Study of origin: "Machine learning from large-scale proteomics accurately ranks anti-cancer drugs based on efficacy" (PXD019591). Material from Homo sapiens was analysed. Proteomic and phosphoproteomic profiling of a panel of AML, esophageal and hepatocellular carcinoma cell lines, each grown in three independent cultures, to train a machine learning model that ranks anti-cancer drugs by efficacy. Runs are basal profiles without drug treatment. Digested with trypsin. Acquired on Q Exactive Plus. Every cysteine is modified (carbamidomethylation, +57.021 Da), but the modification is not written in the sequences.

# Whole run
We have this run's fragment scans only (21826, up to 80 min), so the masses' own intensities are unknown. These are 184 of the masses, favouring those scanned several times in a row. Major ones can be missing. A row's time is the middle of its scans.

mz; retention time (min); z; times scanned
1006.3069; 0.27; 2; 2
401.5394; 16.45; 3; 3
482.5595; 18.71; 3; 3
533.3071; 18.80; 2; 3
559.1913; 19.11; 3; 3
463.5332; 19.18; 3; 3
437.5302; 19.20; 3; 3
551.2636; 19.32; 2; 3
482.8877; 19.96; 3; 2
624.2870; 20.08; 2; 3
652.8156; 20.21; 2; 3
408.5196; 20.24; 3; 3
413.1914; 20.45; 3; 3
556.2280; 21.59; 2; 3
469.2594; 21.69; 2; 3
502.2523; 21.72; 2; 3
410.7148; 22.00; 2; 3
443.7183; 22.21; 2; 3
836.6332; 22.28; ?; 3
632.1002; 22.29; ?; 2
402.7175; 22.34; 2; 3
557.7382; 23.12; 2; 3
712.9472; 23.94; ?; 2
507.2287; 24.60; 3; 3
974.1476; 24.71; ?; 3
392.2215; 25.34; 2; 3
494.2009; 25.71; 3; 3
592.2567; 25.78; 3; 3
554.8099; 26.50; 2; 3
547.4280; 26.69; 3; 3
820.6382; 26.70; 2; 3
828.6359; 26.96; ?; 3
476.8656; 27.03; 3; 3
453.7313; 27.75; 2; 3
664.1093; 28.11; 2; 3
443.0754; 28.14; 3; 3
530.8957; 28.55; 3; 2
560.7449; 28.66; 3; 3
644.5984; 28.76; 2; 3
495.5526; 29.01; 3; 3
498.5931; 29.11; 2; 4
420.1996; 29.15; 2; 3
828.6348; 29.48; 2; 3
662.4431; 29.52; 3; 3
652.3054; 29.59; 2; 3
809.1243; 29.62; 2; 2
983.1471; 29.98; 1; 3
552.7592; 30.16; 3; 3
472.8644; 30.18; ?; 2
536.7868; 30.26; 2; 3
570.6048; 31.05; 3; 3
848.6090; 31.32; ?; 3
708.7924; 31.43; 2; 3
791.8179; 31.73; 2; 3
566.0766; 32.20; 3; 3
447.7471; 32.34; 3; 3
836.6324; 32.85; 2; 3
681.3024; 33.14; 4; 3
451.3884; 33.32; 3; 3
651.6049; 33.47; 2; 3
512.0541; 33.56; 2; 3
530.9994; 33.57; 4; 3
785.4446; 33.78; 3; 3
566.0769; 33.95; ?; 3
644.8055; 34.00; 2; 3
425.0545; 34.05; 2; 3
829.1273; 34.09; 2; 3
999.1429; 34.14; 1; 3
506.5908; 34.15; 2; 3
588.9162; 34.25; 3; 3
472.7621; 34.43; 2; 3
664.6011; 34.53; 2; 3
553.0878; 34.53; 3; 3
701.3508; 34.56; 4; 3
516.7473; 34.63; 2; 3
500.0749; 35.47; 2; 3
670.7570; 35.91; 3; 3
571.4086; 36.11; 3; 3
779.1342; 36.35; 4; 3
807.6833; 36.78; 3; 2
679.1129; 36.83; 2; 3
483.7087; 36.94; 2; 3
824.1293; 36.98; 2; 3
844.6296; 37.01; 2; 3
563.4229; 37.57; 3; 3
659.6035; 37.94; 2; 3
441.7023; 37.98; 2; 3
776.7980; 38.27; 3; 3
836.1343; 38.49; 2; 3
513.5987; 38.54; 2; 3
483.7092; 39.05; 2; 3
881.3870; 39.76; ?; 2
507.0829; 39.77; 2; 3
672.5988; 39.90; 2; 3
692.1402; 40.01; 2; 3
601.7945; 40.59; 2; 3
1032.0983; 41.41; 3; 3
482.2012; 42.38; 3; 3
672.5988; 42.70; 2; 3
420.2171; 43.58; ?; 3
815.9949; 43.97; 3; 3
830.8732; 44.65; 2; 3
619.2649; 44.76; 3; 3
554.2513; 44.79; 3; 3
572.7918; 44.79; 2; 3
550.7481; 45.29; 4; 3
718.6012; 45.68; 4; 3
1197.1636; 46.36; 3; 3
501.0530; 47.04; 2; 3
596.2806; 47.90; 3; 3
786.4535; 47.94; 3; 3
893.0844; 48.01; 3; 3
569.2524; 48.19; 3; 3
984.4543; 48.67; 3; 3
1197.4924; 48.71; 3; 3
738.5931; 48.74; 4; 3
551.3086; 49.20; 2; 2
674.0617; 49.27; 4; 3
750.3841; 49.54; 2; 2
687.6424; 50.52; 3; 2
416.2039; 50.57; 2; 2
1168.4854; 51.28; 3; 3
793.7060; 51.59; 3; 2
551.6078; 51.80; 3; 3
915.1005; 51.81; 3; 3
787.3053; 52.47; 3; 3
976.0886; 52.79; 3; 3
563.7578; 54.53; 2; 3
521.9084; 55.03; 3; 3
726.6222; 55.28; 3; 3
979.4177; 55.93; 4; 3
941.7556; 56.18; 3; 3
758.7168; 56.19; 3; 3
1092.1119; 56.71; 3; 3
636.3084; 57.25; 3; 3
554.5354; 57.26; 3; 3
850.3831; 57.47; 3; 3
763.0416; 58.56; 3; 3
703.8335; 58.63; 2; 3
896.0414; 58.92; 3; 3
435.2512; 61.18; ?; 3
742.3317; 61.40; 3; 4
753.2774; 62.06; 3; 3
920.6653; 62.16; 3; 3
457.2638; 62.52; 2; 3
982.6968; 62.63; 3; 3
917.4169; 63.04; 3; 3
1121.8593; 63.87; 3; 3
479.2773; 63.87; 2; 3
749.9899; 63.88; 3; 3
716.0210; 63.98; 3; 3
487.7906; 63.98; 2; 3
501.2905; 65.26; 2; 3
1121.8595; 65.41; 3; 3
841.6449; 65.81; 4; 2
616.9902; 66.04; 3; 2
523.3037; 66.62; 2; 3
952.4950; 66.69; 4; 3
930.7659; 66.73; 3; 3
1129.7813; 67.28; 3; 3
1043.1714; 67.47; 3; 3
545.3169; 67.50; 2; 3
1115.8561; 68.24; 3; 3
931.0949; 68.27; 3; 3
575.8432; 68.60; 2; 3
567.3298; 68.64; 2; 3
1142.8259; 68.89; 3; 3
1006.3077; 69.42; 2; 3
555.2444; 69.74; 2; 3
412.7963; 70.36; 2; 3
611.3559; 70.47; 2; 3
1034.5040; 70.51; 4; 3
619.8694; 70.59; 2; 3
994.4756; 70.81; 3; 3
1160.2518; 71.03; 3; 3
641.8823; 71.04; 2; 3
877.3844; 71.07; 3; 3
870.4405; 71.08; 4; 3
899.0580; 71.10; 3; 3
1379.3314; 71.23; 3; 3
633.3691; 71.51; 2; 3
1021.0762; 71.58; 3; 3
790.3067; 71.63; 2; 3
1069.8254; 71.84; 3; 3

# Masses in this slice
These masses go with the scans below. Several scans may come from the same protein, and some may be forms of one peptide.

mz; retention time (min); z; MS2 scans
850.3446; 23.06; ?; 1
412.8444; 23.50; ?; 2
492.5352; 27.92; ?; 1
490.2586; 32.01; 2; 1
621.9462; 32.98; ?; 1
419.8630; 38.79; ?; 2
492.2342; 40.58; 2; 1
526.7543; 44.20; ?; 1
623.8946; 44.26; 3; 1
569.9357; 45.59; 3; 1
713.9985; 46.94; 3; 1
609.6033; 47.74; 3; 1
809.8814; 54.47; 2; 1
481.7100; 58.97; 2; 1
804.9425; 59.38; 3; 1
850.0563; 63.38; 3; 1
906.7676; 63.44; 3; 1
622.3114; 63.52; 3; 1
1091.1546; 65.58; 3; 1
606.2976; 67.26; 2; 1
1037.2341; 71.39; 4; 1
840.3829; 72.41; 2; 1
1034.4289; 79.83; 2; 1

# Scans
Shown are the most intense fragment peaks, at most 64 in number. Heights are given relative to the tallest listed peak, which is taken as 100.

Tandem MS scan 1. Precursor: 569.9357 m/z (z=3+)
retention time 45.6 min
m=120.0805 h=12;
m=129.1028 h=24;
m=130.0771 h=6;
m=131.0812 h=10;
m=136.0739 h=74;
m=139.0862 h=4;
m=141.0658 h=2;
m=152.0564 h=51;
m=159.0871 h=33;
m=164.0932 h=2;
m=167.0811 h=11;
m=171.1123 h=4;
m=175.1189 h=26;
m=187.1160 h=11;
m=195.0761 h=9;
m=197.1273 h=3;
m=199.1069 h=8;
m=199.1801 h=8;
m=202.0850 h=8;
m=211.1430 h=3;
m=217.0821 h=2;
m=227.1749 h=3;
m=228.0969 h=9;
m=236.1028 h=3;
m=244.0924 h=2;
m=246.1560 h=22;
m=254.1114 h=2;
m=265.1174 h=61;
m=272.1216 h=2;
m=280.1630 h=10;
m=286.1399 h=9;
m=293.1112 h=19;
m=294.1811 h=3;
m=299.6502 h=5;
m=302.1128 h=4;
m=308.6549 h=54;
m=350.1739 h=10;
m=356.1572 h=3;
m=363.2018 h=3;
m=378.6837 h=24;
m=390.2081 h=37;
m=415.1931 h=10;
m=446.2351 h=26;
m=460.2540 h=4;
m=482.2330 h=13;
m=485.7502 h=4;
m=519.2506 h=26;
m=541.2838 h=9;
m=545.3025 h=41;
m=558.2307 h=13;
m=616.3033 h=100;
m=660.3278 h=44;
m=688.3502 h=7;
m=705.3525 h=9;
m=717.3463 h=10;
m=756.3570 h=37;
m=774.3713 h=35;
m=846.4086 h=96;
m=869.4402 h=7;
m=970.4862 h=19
Peptide candidates:
  ASSPSPLT[Phospho]IGTPESQR [0.45]
  ASSPSPLTIGT[Phospho]PESQR [0.40]
The peaks do not settle the modification site.
Marked peaks (top candidate): a2 = 131.0812, b2-H2O = 141.0658, y1 = 175.1189, b3-H2O = 228.0969, internal SSP-H2O = 254.1114, internal SSP = 272.1216, y5-H2O 2+ = 299.6502, y5 2+ = 308.6549, y6-H2O 2+ = 350.1739, y7-H2O 2+ = 378.6837, y3 = 390.2081, y9-H3PO4 2+ = 485.7502, y4 = 519.2506, y5 = 616.3033, y6 = 717.3463, y7-H2O = 756.3570, y7 = 774.3713, y8-H2O = 869.4402, y9-H3PO4 = 970.4862

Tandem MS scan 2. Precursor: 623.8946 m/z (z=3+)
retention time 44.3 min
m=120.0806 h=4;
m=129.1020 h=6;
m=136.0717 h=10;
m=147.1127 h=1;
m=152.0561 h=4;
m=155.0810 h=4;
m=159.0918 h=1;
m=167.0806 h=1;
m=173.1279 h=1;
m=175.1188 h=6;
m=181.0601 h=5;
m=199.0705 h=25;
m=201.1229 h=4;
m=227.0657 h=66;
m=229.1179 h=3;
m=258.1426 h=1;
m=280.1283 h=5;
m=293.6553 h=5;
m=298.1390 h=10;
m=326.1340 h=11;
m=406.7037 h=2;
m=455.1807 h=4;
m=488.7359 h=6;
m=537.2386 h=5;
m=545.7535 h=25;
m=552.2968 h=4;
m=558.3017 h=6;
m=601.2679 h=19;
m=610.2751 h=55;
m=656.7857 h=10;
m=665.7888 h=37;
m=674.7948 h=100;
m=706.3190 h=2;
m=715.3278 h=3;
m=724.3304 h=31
Peptide candidates: not identified

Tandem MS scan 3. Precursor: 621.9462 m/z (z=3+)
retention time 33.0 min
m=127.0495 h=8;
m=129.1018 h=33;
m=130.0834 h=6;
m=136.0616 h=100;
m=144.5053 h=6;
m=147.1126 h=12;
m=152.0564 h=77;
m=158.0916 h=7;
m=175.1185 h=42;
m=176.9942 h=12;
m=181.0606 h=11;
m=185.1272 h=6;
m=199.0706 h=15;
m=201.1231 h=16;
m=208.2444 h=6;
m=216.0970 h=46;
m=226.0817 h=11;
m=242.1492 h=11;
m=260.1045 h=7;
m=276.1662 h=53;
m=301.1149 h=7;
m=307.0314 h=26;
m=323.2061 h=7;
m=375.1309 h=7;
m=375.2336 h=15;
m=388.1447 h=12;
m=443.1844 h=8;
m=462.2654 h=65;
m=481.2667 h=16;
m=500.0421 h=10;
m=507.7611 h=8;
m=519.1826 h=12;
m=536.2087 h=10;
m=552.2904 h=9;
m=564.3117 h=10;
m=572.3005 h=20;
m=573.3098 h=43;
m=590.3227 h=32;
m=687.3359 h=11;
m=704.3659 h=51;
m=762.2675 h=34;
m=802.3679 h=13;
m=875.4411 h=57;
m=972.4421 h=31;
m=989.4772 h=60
Peptide candidates:
  SQGDMQDLNGNNQSVTR [0.99]
Marked peaks: y1-NH3 = 158.0916, y1 = 175.1185, b2-NH3 = 199.0706, internal VT = 201.1231, b2 = 216.0970, internal MQ = 260.1045, y2 = 276.1662, internal QGD = 301.1149, internal DMQ = 375.1309, y3 = 375.2336, b4 = 388.1447, y4 = 462.2654, b5 = 519.1826, y5 = 590.3227, y6-NH3 = 687.3359, y6 = 704.3659, b7 = 762.2675, y9-NH3 = 972.4421, y9 = 989.4772

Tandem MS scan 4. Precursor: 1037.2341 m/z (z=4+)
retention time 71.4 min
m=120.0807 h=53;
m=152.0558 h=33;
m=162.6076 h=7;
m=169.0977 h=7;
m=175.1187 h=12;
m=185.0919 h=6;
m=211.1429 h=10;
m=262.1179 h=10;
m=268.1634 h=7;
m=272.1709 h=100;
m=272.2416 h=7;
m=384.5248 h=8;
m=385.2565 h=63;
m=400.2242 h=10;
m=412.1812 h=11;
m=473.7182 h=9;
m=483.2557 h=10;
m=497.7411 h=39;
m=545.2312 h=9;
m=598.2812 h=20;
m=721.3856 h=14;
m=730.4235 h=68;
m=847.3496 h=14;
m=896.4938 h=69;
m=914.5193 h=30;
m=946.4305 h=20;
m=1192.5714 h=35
Peptide candidates:
  SSFNPDAQVFVPIGSQDSSLSNSPSPSFGQSPS[Phospho]PTFIPR [0.55]
Marked peaks: Imm-F = 120.0807, y1 = 175.1187, internal SP = 185.0919, internal PI = 211.1429, internal FN = 262.1179, internal PIG = 268.1634, y2 = 272.1709, y3 = 385.2565, y7-H3PO4 2+ = 400.2242, internal PDAQ = 412.1812, internal PIGSQ = 483.2557, y8 2+ = 497.7411, internal PIGSQD = 598.2812, y6 = 730.4235, b8 = 847.3496, y8-H3PO4 = 896.4938, b9 = 946.4305, b11 = 1192.5714

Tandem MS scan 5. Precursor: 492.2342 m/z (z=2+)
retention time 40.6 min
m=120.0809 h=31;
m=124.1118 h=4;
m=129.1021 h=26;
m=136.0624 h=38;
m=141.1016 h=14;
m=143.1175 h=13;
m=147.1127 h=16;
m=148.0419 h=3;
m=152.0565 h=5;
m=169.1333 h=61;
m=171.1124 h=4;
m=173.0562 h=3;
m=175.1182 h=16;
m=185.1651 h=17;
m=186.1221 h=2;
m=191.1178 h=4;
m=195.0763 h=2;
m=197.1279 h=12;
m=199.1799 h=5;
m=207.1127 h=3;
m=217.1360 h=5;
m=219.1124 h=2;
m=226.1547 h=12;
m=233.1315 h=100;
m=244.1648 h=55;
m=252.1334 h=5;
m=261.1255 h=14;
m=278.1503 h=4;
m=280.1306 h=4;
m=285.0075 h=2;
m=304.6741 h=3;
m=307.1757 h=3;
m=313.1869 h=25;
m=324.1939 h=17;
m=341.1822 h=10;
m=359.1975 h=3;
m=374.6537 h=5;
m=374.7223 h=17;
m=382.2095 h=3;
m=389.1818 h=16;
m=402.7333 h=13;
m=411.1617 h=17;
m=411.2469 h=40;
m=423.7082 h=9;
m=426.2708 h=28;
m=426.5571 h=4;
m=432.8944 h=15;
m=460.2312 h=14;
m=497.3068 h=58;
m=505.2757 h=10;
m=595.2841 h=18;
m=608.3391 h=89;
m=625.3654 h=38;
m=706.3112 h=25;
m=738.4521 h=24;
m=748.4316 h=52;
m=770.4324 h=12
Peptide candidates:
  M[Oxidation]LQAIS[Phospho]PK [0.75]
  M[Oxidation]LQALS[Phospho]PK [0.25]
The I/L forms fit the peaks equally well.
Marked peaks (top candidate): y1-H2O = 129.1021, y1 = 147.1127, b2-CH4SO = 197.1279, y2-H2O = 226.1547, a2 = 233.1315, y2 = 244.1648, b2 = 261.1255, y3-H3PO4 = 313.1869, b3 = 389.1818, y3 = 411.1617, y4-H3PO4 = 426.2708, prec-CH4SO 2+ = 460.2312, y5-H3PO4 = 497.3068, y5 = 595.2841, y6-H3PO4 = 625.3654, y6-NH3 = 706.3112, y7-H3PO4 = 738.4521

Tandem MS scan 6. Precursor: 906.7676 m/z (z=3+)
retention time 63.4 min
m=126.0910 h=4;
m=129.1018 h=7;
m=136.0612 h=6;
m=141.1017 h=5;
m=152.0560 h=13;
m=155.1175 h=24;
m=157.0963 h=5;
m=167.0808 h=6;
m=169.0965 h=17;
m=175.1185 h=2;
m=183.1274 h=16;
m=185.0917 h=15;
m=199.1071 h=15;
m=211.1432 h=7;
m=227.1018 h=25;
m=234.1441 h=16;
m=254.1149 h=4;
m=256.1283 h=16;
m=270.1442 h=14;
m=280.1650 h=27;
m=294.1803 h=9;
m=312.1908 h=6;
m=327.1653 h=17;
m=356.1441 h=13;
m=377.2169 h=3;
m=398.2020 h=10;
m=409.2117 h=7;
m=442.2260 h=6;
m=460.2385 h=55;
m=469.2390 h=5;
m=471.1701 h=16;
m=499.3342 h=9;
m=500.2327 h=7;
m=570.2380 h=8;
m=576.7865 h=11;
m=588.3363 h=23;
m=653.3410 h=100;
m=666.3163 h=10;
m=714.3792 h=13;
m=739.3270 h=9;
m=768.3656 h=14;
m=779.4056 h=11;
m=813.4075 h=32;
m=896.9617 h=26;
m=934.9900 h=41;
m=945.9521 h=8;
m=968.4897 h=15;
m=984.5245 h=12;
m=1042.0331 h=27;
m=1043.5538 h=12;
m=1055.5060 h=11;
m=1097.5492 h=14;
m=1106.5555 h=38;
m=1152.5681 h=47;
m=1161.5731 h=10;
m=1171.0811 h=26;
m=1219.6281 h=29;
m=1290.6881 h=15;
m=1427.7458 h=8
Peptide candidates:
  S[Phospho]LPEEDVAEIQHAEEFLIKPESK [0.98]
Marked peaks: y1-H2O = 129.1018, y2 = 234.1441, b3-H3PO4 = 280.1650, internal PEE = 356.1441, b4-H3PO4 = 409.2117, y4-H2O = 442.2260, y4 = 460.2385, internal PEED = 471.1701, internal PEEDV = 570.2380, y5 = 588.3363, y12 2+ = 714.3792, y21 3+ = 813.4075, y16 2+ = 934.9900, y17 2+ = 984.5245, y18 2+ = 1042.0331, y19-H2O 2+ = 1097.5492, y19 2+ = 1106.5555, y20 2+ = 1171.0811, y11 = 1290.6881, y12 = 1427.7458

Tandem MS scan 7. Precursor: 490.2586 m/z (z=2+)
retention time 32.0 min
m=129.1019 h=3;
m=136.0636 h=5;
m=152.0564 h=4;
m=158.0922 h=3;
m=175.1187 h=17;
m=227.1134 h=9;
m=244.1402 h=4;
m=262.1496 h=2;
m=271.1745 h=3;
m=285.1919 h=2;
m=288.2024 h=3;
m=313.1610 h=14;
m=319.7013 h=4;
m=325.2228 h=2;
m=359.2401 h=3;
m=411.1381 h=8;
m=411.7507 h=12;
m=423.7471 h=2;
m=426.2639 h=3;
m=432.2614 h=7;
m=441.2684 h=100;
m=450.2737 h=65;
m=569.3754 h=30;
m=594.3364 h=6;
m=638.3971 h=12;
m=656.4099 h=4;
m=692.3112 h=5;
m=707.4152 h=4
Peptide candidates:
  SRS[Phospho]PLAIR [0.99]
Marked peaks: y1-NH3 = 158.0922, y1 = 175.1187, b2-NH3 = 227.1134, b2 = 244.1402, b5-H3PO4 2+ = 262.1496, y2-NH3 = 271.1745, y5 2+ = 285.1919, y2 = 288.2024, b3-H3PO4 = 313.1610, y6-H3PO4 2+ = 319.7013, y3 = 359.2401, b3 = 411.1381, prec-H3PO4 2+ = 441.2684, y5 = 569.3754, b6-H3PO4 = 594.3364, y6-H3PO4 = 638.3971, b6 = 692.3112, b7-H3PO4 = 707.4152

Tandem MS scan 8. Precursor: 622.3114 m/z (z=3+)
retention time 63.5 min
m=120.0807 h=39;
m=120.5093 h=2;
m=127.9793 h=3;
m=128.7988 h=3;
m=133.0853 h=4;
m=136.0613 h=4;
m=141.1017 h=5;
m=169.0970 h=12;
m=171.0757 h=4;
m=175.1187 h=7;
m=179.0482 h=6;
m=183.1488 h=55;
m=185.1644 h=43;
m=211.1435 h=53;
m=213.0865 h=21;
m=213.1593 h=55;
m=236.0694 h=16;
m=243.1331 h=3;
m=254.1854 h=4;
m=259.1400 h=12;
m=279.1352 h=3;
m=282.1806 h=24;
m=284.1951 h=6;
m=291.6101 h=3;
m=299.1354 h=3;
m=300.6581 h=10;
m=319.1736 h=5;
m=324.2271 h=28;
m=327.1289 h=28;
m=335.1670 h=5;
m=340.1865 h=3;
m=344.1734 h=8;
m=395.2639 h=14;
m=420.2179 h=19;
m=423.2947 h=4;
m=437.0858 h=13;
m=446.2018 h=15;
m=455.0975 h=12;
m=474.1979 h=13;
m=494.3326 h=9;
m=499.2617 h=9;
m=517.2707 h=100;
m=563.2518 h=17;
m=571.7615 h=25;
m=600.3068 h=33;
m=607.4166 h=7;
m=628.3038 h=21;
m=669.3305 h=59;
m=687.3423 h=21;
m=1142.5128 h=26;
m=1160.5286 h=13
Peptide candidates:
  VLAPILPDNFST[Phospho]PTGSR [0.98]
Marked peaks: Imm-F = 120.0807, internal AP-CO = 141.1017, internal AP = 169.0970, y1 = 175.1187, internal PI-CO = 183.1488, a2 = 185.1644, internal PI = 211.1435, internal PD = 213.0865, b2 = 213.1593, y5 2+ = 259.1400, internal LAP = 282.1806, b3 = 284.1951, y6-H3PO4 2+ = 300.6581, y3 = 319.1736, internal PIL = 324.2271, internal PDN = 327.1289, y7-H3PO4 2+ = 344.1734, internal LAPI = 395.2639, y4 = 420.2179, internal PDNF = 474.1979, b5 = 494.3326, y5-H2O = 499.2617, y5 = 517.2707, y6-H3PO4 = 600.3068, b6 = 607.4166, y7-H3PO4 = 687.3423, y11-H3PO4 = 1160.5286

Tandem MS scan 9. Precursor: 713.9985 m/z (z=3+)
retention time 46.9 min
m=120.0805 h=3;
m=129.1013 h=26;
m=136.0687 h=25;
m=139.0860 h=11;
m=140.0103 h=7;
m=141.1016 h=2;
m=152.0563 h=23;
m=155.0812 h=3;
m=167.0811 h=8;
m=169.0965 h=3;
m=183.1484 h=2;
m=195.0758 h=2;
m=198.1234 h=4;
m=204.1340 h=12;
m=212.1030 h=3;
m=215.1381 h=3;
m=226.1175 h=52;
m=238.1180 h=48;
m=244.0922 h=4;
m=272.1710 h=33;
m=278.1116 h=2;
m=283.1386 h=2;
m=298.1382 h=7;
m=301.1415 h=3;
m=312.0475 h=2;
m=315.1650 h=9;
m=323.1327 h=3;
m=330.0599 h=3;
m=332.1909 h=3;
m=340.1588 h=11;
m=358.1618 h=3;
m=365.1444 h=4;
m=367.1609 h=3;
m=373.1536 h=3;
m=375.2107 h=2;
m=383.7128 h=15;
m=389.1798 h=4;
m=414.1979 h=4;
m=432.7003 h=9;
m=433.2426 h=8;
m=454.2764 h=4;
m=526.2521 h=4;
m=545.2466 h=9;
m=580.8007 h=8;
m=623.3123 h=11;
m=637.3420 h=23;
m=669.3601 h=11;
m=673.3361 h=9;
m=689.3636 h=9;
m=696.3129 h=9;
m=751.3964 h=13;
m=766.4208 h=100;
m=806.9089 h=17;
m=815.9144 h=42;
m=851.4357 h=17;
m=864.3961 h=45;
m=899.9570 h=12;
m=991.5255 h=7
Peptide candidates:
  SSS[Phospho]PAELDLKDDLQQTQGK [0.45]
  S[Phospho]SSPAELDLKDDLQQTQGK [0.35]
  SS[Phospho]SPAELDLKDDLQQTQGK [0.20]
The peaks do not settle the modification site.
Marked peaks (top candidate): y1-H2O = 129.1013, y2 = 204.1340, b3-H3PO4 = 244.0922, internal PAE = 298.1382, y3-NH3 = 315.1650, y3 = 332.1909, internal ELD = 358.1618, y4 = 433.2426, internal PAELD = 526.2521, y10 2+ = 580.8007, y11 2+ = 637.3420, y6 = 689.3636, y13 2+ = 751.3964, y14-H2O 2+ = 806.9089, y14 2+ = 815.9144, y15 2+ = 851.4357, y16 2+ = 899.9570

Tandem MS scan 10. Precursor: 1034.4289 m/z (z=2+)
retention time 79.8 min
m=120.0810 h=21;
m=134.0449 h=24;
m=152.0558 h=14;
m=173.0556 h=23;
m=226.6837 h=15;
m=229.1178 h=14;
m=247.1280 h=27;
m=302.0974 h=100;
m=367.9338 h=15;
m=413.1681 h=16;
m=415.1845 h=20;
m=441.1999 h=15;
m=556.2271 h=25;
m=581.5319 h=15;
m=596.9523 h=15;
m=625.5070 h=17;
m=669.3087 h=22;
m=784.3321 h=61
Peptide candidates:
  DGELPVEDDIDLS[Phospho]DVELD [0.90]
Marked peaks: y1 = 134.0449, b2 = 173.0556, y2-H2O = 229.1178, y2 = 247.1280, b3 = 302.0974, b4 = 415.1845, internal PVED = 441.1999, internal PVEDD = 556.2271, internal PVEDDI = 669.3087

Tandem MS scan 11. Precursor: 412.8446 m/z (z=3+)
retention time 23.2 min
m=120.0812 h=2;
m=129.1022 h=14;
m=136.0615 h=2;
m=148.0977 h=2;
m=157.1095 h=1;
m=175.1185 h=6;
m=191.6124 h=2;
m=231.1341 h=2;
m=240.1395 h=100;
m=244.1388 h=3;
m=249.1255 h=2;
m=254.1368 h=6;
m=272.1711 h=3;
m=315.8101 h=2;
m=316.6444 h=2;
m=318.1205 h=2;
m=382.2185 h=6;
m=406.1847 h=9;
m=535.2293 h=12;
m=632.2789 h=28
Peptide candidates:
  RSPS[Phospho]PPEACR [0.95]
Marked peaks: y1-H2O = 157.1095, y1 = 175.1185, b2 = 244.1388, b5-H3PO4 2+ = 254.1368, y5 2+ = 316.6444, y2-NH3 = 318.1205, y3 = 406.1847, y4 = 535.2293, y5 = 632.2789

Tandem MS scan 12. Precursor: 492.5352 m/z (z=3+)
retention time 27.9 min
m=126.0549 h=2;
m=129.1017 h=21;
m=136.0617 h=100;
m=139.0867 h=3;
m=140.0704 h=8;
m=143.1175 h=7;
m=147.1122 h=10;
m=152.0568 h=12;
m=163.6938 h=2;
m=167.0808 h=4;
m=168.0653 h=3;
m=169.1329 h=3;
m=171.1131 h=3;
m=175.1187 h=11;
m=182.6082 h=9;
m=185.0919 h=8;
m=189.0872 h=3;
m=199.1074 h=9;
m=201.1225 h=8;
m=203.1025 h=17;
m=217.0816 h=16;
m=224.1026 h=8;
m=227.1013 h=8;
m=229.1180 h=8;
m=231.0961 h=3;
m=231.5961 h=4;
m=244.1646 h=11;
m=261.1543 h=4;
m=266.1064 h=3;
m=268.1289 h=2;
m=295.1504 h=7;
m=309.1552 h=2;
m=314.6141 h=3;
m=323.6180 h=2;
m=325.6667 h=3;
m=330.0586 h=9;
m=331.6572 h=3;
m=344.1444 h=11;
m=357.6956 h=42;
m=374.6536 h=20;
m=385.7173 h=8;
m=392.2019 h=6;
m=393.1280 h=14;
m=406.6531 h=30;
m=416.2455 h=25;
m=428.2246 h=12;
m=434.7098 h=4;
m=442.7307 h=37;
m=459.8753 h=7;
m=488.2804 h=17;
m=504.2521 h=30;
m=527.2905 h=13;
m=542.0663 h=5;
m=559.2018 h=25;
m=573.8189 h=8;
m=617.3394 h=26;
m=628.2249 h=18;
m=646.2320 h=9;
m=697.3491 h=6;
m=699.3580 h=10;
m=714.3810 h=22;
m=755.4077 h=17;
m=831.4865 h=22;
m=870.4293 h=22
Peptide candidates:
  S[Phospho]RSPSS[Phospho]PELNNK [0.35]
  SRS[Phospho]PSS[Phospho]PELNNK [0.30]
  S[Phospho]RS[Phospho]PSSPELNNK [0.25]
The peaks do not settle the modification site.
Marked peaks (top candidate): y1-H2O = 129.1017, y1 = 147.1122, y2 = 261.1543, y6 2+ = 357.6956, y7-H3PO4 2+ = 392.2019, b3-H2O = 393.1280, prec-H3PO4 3+ = 459.8753, y4 = 488.2804, y6-NH3 = 697.3491, y6 = 714.3810, y8-H3PO4 = 870.4293

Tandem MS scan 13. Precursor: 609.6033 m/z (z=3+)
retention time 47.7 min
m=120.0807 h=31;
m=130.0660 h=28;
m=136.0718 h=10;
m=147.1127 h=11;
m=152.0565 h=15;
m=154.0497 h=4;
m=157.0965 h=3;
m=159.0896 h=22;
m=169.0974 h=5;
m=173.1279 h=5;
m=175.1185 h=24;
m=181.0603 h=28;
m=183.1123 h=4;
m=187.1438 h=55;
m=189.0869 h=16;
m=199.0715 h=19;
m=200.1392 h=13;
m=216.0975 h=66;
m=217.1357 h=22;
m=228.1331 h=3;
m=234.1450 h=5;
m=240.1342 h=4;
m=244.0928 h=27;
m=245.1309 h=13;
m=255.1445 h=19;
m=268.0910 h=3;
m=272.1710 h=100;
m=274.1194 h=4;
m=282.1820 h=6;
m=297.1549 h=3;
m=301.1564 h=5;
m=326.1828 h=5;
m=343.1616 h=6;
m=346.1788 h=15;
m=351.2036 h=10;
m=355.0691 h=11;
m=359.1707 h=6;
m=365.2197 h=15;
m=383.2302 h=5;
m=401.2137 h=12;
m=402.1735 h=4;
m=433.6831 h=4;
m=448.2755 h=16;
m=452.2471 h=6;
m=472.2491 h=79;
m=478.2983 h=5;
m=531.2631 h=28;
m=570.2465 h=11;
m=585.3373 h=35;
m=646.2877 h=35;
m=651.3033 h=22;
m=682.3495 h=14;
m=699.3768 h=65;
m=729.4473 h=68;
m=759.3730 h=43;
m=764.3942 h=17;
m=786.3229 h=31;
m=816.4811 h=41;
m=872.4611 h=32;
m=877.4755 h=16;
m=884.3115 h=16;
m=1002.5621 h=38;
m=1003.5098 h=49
Peptide candidates:
  S[Phospho]ESQKEDPFNIAEPR [0.85]
  SES[Phospho]QKEDPFNIAEPR [0.15]
The peaks do not settle the modification site.
Marked peaks (top candidate): Imm-F = 120.0807, y1 = 175.1185, b2-H3PO4 = 199.0715, y2-NH3 = 255.1445, y2 = 272.1710, internal PFN = 359.1707, y3 = 401.2137, y4 = 472.2491, y5 = 585.3373, y6-NH3 = 682.3495, y6 = 699.3768, b7-H3PO4 = 786.3229

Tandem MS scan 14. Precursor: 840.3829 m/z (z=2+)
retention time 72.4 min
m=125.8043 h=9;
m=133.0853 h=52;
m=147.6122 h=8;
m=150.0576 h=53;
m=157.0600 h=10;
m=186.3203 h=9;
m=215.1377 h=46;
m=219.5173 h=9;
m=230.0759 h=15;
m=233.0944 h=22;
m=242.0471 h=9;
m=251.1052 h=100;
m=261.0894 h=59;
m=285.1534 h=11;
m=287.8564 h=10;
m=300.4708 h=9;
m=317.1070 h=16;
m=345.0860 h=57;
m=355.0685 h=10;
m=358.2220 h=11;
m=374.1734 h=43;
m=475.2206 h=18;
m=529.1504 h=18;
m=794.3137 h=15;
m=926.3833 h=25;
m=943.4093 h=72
Peptide candidates: not identified

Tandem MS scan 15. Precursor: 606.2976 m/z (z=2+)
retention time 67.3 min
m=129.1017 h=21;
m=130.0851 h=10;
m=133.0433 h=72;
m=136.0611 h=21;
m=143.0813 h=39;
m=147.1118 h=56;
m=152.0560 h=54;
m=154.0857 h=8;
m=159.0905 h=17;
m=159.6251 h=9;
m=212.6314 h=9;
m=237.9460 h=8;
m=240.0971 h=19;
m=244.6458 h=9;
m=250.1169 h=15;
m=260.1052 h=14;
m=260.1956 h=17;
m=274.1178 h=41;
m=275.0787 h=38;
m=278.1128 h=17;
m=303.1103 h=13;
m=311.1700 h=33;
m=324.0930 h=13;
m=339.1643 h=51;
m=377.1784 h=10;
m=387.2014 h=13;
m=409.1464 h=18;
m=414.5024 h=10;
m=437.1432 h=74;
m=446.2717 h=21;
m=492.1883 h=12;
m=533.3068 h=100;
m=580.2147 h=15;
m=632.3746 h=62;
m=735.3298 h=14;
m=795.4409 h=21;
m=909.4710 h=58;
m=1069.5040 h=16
Peptide candidates:
  [Carbamyl]-VCNYVSWIK [0.85]
Marked peaks: y1-H2O = 129.1017, y1-NH3 = 130.0851, Imm-C(cam) = 133.0433, b1 = 143.0813, y1 = 147.1118, Imm-W = 159.0905, internal NY-CO = 250.1169, y2 = 260.1956, internal SW = 274.1178, internal CN = 275.0787, internal NY = 278.1128, b2 = 303.1103, internal NYV = 377.1784, internal SWI = 387.2014, y3 = 446.2717, y4 = 533.3068, b4 = 580.2147, y5 = 632.3746, y6 = 795.4409, y7 = 909.4710, y8 = 1069.5040

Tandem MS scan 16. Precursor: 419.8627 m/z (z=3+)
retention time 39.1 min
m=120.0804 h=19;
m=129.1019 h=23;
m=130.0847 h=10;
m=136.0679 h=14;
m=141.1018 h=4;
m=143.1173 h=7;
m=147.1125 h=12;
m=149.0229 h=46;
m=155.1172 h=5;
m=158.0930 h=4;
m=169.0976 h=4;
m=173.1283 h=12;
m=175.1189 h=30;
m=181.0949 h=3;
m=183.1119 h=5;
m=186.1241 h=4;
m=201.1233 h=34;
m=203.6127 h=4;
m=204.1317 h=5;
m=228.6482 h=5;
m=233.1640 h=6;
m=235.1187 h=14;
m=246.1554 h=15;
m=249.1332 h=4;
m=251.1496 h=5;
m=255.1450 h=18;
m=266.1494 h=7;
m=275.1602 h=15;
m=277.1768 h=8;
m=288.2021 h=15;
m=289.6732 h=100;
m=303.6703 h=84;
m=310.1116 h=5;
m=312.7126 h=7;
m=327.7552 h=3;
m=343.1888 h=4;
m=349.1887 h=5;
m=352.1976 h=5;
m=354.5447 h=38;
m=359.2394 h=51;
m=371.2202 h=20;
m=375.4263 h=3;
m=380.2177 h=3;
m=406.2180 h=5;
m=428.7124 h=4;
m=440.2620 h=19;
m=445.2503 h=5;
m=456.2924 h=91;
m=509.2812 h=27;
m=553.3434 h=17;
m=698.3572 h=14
Peptide candidates:
  S[Phospho]LTRS[Phospho]PPAIR [0.40]
  SLT[Phospho]RS[Phospho]PPAIR [0.35]
  S[Phospho]LT[Phospho]RSPPAIR [0.25]
The peaks do not settle the modification site.
Marked peaks (top candidate): y1-NH3 = 158.0930, y1 = 175.1189, b2-H3PO4 = 183.1119, y4 2+ = 228.6482, internal PPA = 266.1494, y5 2+ = 277.1768, y2 = 288.2021, y3 = 359.2394, b4-H3PO4 = 440.2620, y4 = 456.2924, y5 = 553.3434

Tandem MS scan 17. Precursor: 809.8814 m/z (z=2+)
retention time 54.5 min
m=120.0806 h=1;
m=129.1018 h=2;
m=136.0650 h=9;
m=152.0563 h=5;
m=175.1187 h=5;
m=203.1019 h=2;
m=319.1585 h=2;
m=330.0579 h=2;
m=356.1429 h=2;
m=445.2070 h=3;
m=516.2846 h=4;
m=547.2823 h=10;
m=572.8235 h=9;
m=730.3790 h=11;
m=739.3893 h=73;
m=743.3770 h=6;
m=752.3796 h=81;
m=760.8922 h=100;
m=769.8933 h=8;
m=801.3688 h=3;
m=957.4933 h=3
Peptide candidates: no peptide assigned

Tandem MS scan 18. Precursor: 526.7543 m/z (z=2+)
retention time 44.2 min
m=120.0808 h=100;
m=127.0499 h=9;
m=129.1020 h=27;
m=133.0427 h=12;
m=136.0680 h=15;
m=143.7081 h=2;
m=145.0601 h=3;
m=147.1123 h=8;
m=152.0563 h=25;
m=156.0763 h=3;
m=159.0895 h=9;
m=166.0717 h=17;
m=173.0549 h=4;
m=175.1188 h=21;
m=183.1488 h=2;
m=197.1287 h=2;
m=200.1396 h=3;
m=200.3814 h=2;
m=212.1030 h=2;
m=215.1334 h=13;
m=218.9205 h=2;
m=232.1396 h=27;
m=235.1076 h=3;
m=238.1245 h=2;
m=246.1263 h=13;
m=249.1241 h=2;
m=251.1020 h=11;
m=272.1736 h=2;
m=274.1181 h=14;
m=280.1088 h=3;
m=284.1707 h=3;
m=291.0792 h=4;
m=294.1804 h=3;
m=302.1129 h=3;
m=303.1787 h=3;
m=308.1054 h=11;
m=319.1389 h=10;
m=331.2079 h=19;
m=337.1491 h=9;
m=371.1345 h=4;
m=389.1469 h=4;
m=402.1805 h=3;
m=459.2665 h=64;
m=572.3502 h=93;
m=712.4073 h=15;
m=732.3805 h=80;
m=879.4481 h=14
Peptide candidates:
  GDFCIQVGR with an M+1 precursor [0.90]
Marked peaks: Imm-F = 120.0808, Imm-C(cam) = 133.0427, a2 = 145.0601, b2 = 173.0549, y1 = 175.1188, y2 = 232.1396, internal FC-CO = 280.1088, b3-H2O = 302.1129, internal FC = 308.1054, y3 = 331.2079, internal CIQ = 402.1805, y4 = 459.2665, y5 = 572.3502, y6 = 732.3805, y7 = 879.4481

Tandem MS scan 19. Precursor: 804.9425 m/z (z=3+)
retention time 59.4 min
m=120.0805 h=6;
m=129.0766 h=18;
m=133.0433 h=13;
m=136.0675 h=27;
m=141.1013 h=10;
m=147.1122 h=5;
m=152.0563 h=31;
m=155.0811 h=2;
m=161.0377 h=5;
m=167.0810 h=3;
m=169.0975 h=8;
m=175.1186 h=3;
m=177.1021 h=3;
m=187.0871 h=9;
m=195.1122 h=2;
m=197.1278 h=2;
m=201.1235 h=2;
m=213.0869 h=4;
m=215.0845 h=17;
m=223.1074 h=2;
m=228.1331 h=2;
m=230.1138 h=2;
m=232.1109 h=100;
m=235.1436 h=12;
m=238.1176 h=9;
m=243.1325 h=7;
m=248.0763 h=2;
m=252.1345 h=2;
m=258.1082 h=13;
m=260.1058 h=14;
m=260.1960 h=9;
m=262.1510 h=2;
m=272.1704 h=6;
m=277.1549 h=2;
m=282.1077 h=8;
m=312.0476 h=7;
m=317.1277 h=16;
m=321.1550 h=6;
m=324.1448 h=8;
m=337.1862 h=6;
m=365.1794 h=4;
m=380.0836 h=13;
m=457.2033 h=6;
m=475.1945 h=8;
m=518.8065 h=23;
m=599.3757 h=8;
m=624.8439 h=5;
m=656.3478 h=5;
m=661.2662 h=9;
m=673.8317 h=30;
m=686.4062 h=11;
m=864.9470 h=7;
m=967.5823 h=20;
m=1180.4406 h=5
Peptide candidates:
  CVGAELEYDS[Phospho]EHS[Phospho]DWHGFD [0.25]
  CVGAELEY[Phospho]DSEHS[Phospho]DWHGFD [0.20]
  CVGAELEY[Phospho]DS[Phospho]EHSDWHGFD [0.15]
The peaks do not settle the modification site.
Marked peaks (top candidate): Imm-F = 120.0805, a1 = 133.0433, internal VGA = 228.1331, a2 = 232.1109, internal GAE = 258.1082, b2 = 260.1058, b3 = 317.1277, y4 = 475.1945, y5 = 661.2662

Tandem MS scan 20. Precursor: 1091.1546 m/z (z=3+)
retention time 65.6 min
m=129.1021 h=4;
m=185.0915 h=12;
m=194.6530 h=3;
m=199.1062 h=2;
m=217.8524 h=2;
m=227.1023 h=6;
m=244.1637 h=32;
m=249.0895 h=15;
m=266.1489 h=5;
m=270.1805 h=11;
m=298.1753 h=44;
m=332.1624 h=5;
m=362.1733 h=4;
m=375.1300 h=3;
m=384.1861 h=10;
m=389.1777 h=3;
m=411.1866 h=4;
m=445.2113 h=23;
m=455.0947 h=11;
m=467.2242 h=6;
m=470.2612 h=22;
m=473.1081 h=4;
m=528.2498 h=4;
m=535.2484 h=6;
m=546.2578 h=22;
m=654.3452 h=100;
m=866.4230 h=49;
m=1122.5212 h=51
Peptide candidates:
  [Acetyl]-AALM[Oxidation]TPGTGAPPAPGDFSGEGS[Phospho]QGLPDPSPEPK [0.60]
  [Acetyl]-AALM[Oxidation]TPGTGAPPAPGDFS[Phospho]GEGSQGLPDPSPEPK [0.25]
The peaks do not settle the modification site.
Marked peaks (top candidate): y1-H2O = 129.1021, b2 = 185.0915, internal TP = 199.1062, internal PE = 227.1023, y2 = 244.1637, internal M[Oxidation]T = 249.0895, internal APP = 266.1489, a3 = 270.1805, b3 = 298.1753, internal ALM[Oxidation] = 332.1624, internal LM[Oxidation]T = 362.1733, internal PGTGA = 384.1861, internal PSPE = 411.1866, b4 = 445.2113, y4 = 470.2612, b5-H2O = 528.2498, internal PPAPGD = 535.2484, b5 = 546.2578, y6 = 654.3452, y8 = 866.4230

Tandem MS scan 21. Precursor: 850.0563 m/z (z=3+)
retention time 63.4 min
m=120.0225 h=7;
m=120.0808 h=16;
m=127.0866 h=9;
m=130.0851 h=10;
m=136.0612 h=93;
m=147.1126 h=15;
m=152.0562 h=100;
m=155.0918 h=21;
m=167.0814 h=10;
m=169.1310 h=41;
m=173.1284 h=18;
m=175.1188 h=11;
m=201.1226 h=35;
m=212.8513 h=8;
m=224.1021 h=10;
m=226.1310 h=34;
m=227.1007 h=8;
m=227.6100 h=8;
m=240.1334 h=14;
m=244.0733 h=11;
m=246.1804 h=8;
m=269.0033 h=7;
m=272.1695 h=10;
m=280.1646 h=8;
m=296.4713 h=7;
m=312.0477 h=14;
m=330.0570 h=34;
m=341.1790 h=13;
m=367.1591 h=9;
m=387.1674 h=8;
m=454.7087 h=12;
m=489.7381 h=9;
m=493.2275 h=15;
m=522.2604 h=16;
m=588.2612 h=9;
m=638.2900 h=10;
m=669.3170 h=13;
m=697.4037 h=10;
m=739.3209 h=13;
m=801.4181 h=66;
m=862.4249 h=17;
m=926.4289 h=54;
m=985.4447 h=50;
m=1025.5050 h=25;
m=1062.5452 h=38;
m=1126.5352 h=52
Peptide candidates:
  QKSLDS[Phospho]DLSDGPVTVQEFM[Oxidation]EVK [0.35]
  QKS[Phospho]LDSDLSDGPVTVQEFM[Oxidation]EVK [0.30]
  QKSLDSDLS[Phospho]DGPVTVQEFM[Oxidation]EVK [0.30]
The peaks do not settle the modification site.
Marked peaks (top candidate): b2-H2O 2+ = 120.0808, y1-NH3 = 130.0851, y1 = 147.1126, b2-NH3 = 240.1334, y2 = 246.1804, y7-H2O 2+ = 454.7087, y4 = 522.2604, y5 = 669.3170, y7-CH4SO = 862.4249, y7 = 926.4289, y8 = 1025.5050, y9-CH4SO = 1062.5452, y9 = 1126.5352

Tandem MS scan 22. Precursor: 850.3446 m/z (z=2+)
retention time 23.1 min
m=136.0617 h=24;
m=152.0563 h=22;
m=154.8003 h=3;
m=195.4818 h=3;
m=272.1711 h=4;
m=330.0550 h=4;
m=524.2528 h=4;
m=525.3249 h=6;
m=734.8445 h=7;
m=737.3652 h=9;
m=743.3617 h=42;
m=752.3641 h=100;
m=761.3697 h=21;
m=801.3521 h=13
Peptide candidates:
  LSGEHS[Phospho]ESST[Phospho]PRPR [0.10]
  LSGEHSESS[Phospho]T[Phospho]PRPR [0.10]
  LSGEHSES[Phospho]ST[Phospho]PRPR [0.10]
  LS[Phospho]GEHSESST[Phospho]PRPR [0.05]
The peaks do not settle the modification site.
Marked peaks (top candidate): y2 = 272.1711, b5 = 524.2528, y4 = 525.3249, prec-H3PO4 2+ = 801.3521

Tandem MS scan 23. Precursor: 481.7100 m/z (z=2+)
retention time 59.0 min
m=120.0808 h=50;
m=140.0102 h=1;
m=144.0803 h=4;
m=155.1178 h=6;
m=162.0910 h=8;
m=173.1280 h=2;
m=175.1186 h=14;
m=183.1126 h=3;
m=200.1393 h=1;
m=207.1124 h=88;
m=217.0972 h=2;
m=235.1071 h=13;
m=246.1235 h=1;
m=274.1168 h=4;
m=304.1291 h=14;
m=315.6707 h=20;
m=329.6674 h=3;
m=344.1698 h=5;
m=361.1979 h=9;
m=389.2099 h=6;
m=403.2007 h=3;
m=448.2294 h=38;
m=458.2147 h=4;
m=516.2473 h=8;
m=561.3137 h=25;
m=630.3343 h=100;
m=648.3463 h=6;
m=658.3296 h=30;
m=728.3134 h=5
Peptide candidates:
  SFS[Phospho]LSWR [0.99]
Marked peaks: Imm-F = 120.0808, y1 = 175.1186, a2 = 207.1124, b2-H2O = 217.0972, b2 = 235.1071, internal SW-CO = 246.1235, internal SW = 274.1168, b3-H3PO4 = 304.1291, y5-H3PO4 2+ = 315.6707, y2-NH3 = 344.1698, y2 = 361.1979, y3 = 448.2294, y4 = 561.3137, y5-H3PO4 = 630.3343, y5 = 728.3134

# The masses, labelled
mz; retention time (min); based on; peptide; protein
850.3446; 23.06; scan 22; LSGEHS[Phospho]ESST[Phospho]PRPR (only a guess); POGZ, if the peptide is right
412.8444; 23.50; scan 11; RSPS[Phospho]PPEACR; IRF8
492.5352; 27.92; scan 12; S[Phospho]RSPSS[Phospho]PELNNK (site uncertain); SRRM2
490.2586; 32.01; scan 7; SRS[Phospho]PLAIR; SRRM2
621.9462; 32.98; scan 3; SQGDMQDLNGNNQSVTR; STAT3
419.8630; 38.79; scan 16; S[Phospho]LTRS[Phospho]PPAIR (site uncertain); SRRM2
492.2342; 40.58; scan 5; M[Oxidation]LQAIS[Phospho]PK (I or L uncertain); PCYT1A (or a close relative)
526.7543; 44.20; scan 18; GDFCIQVGR with an M+1 precursor; NME2 (or a close relative)
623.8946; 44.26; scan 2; unknown; -
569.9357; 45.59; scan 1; ASSPSPLT[Phospho]IGTPESQR (site uncertain); DCP1A
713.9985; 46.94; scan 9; SSS[Phospho]PAELDLKDDLQQTQGK (site uncertain); RALGAPA2
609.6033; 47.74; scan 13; S[Phospho]ESQKEDPFNIAEPR (site uncertain); ZNF281
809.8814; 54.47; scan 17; unknown; -
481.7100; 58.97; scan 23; SFS[Phospho]LSWR; RALGAPA2
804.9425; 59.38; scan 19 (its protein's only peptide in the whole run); CVGAELEYDS[Phospho]EHS[Phospho]DWHGFD (only a guess); ADISSP, if the peptide is right (rests on one peptide)
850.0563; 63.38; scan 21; QKSLDS[Phospho]DLSDGPVTVQEFM[Oxidation]EVK (site uncertain); GIT2
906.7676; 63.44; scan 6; S[Phospho]LPEEDVAEIQHAEEFLIKPESK; DKC1
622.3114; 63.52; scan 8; VLAPILPDNFST[Phospho]PTGSR; INCENP
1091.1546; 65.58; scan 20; [Acetyl]-AALM[Oxidation]TPGTGAPPAPGDFSGEGS[Phospho]QGLPDPSPEPK (site uncertain); TYMP
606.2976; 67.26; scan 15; [Carbamyl]-VCNYVSWIK; PRSS1 of Bos taurus, a contaminant
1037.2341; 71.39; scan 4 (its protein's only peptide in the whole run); SSFNPDAQVFVPIGSQDSSLSNSPSPSFGQSPS[Phospho]PTFIPR (uncertain); TOB2, if the peptide is right (rests on one peptide)
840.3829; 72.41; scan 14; unknown; -
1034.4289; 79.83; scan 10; DGELPVEDDIDLS[Phospho]DVELD; PDIA6

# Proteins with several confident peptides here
- Scans 7, 12 and 16: 3 peptides of Serine/arginine repetitive matrix protein 2 (SRRM2, Q9UQ35). These scans cover residues 1497-1508, 2044-2051 and 2067-2076 of its 2752 residues.
- Scans 9 and 23: 2 peptides of Ral GTPase-activating protein subunit alpha-2 (RALGAPA2, Q2PPJ7). These scans cover residues 694-700 and 819-837 of its 1873 residues.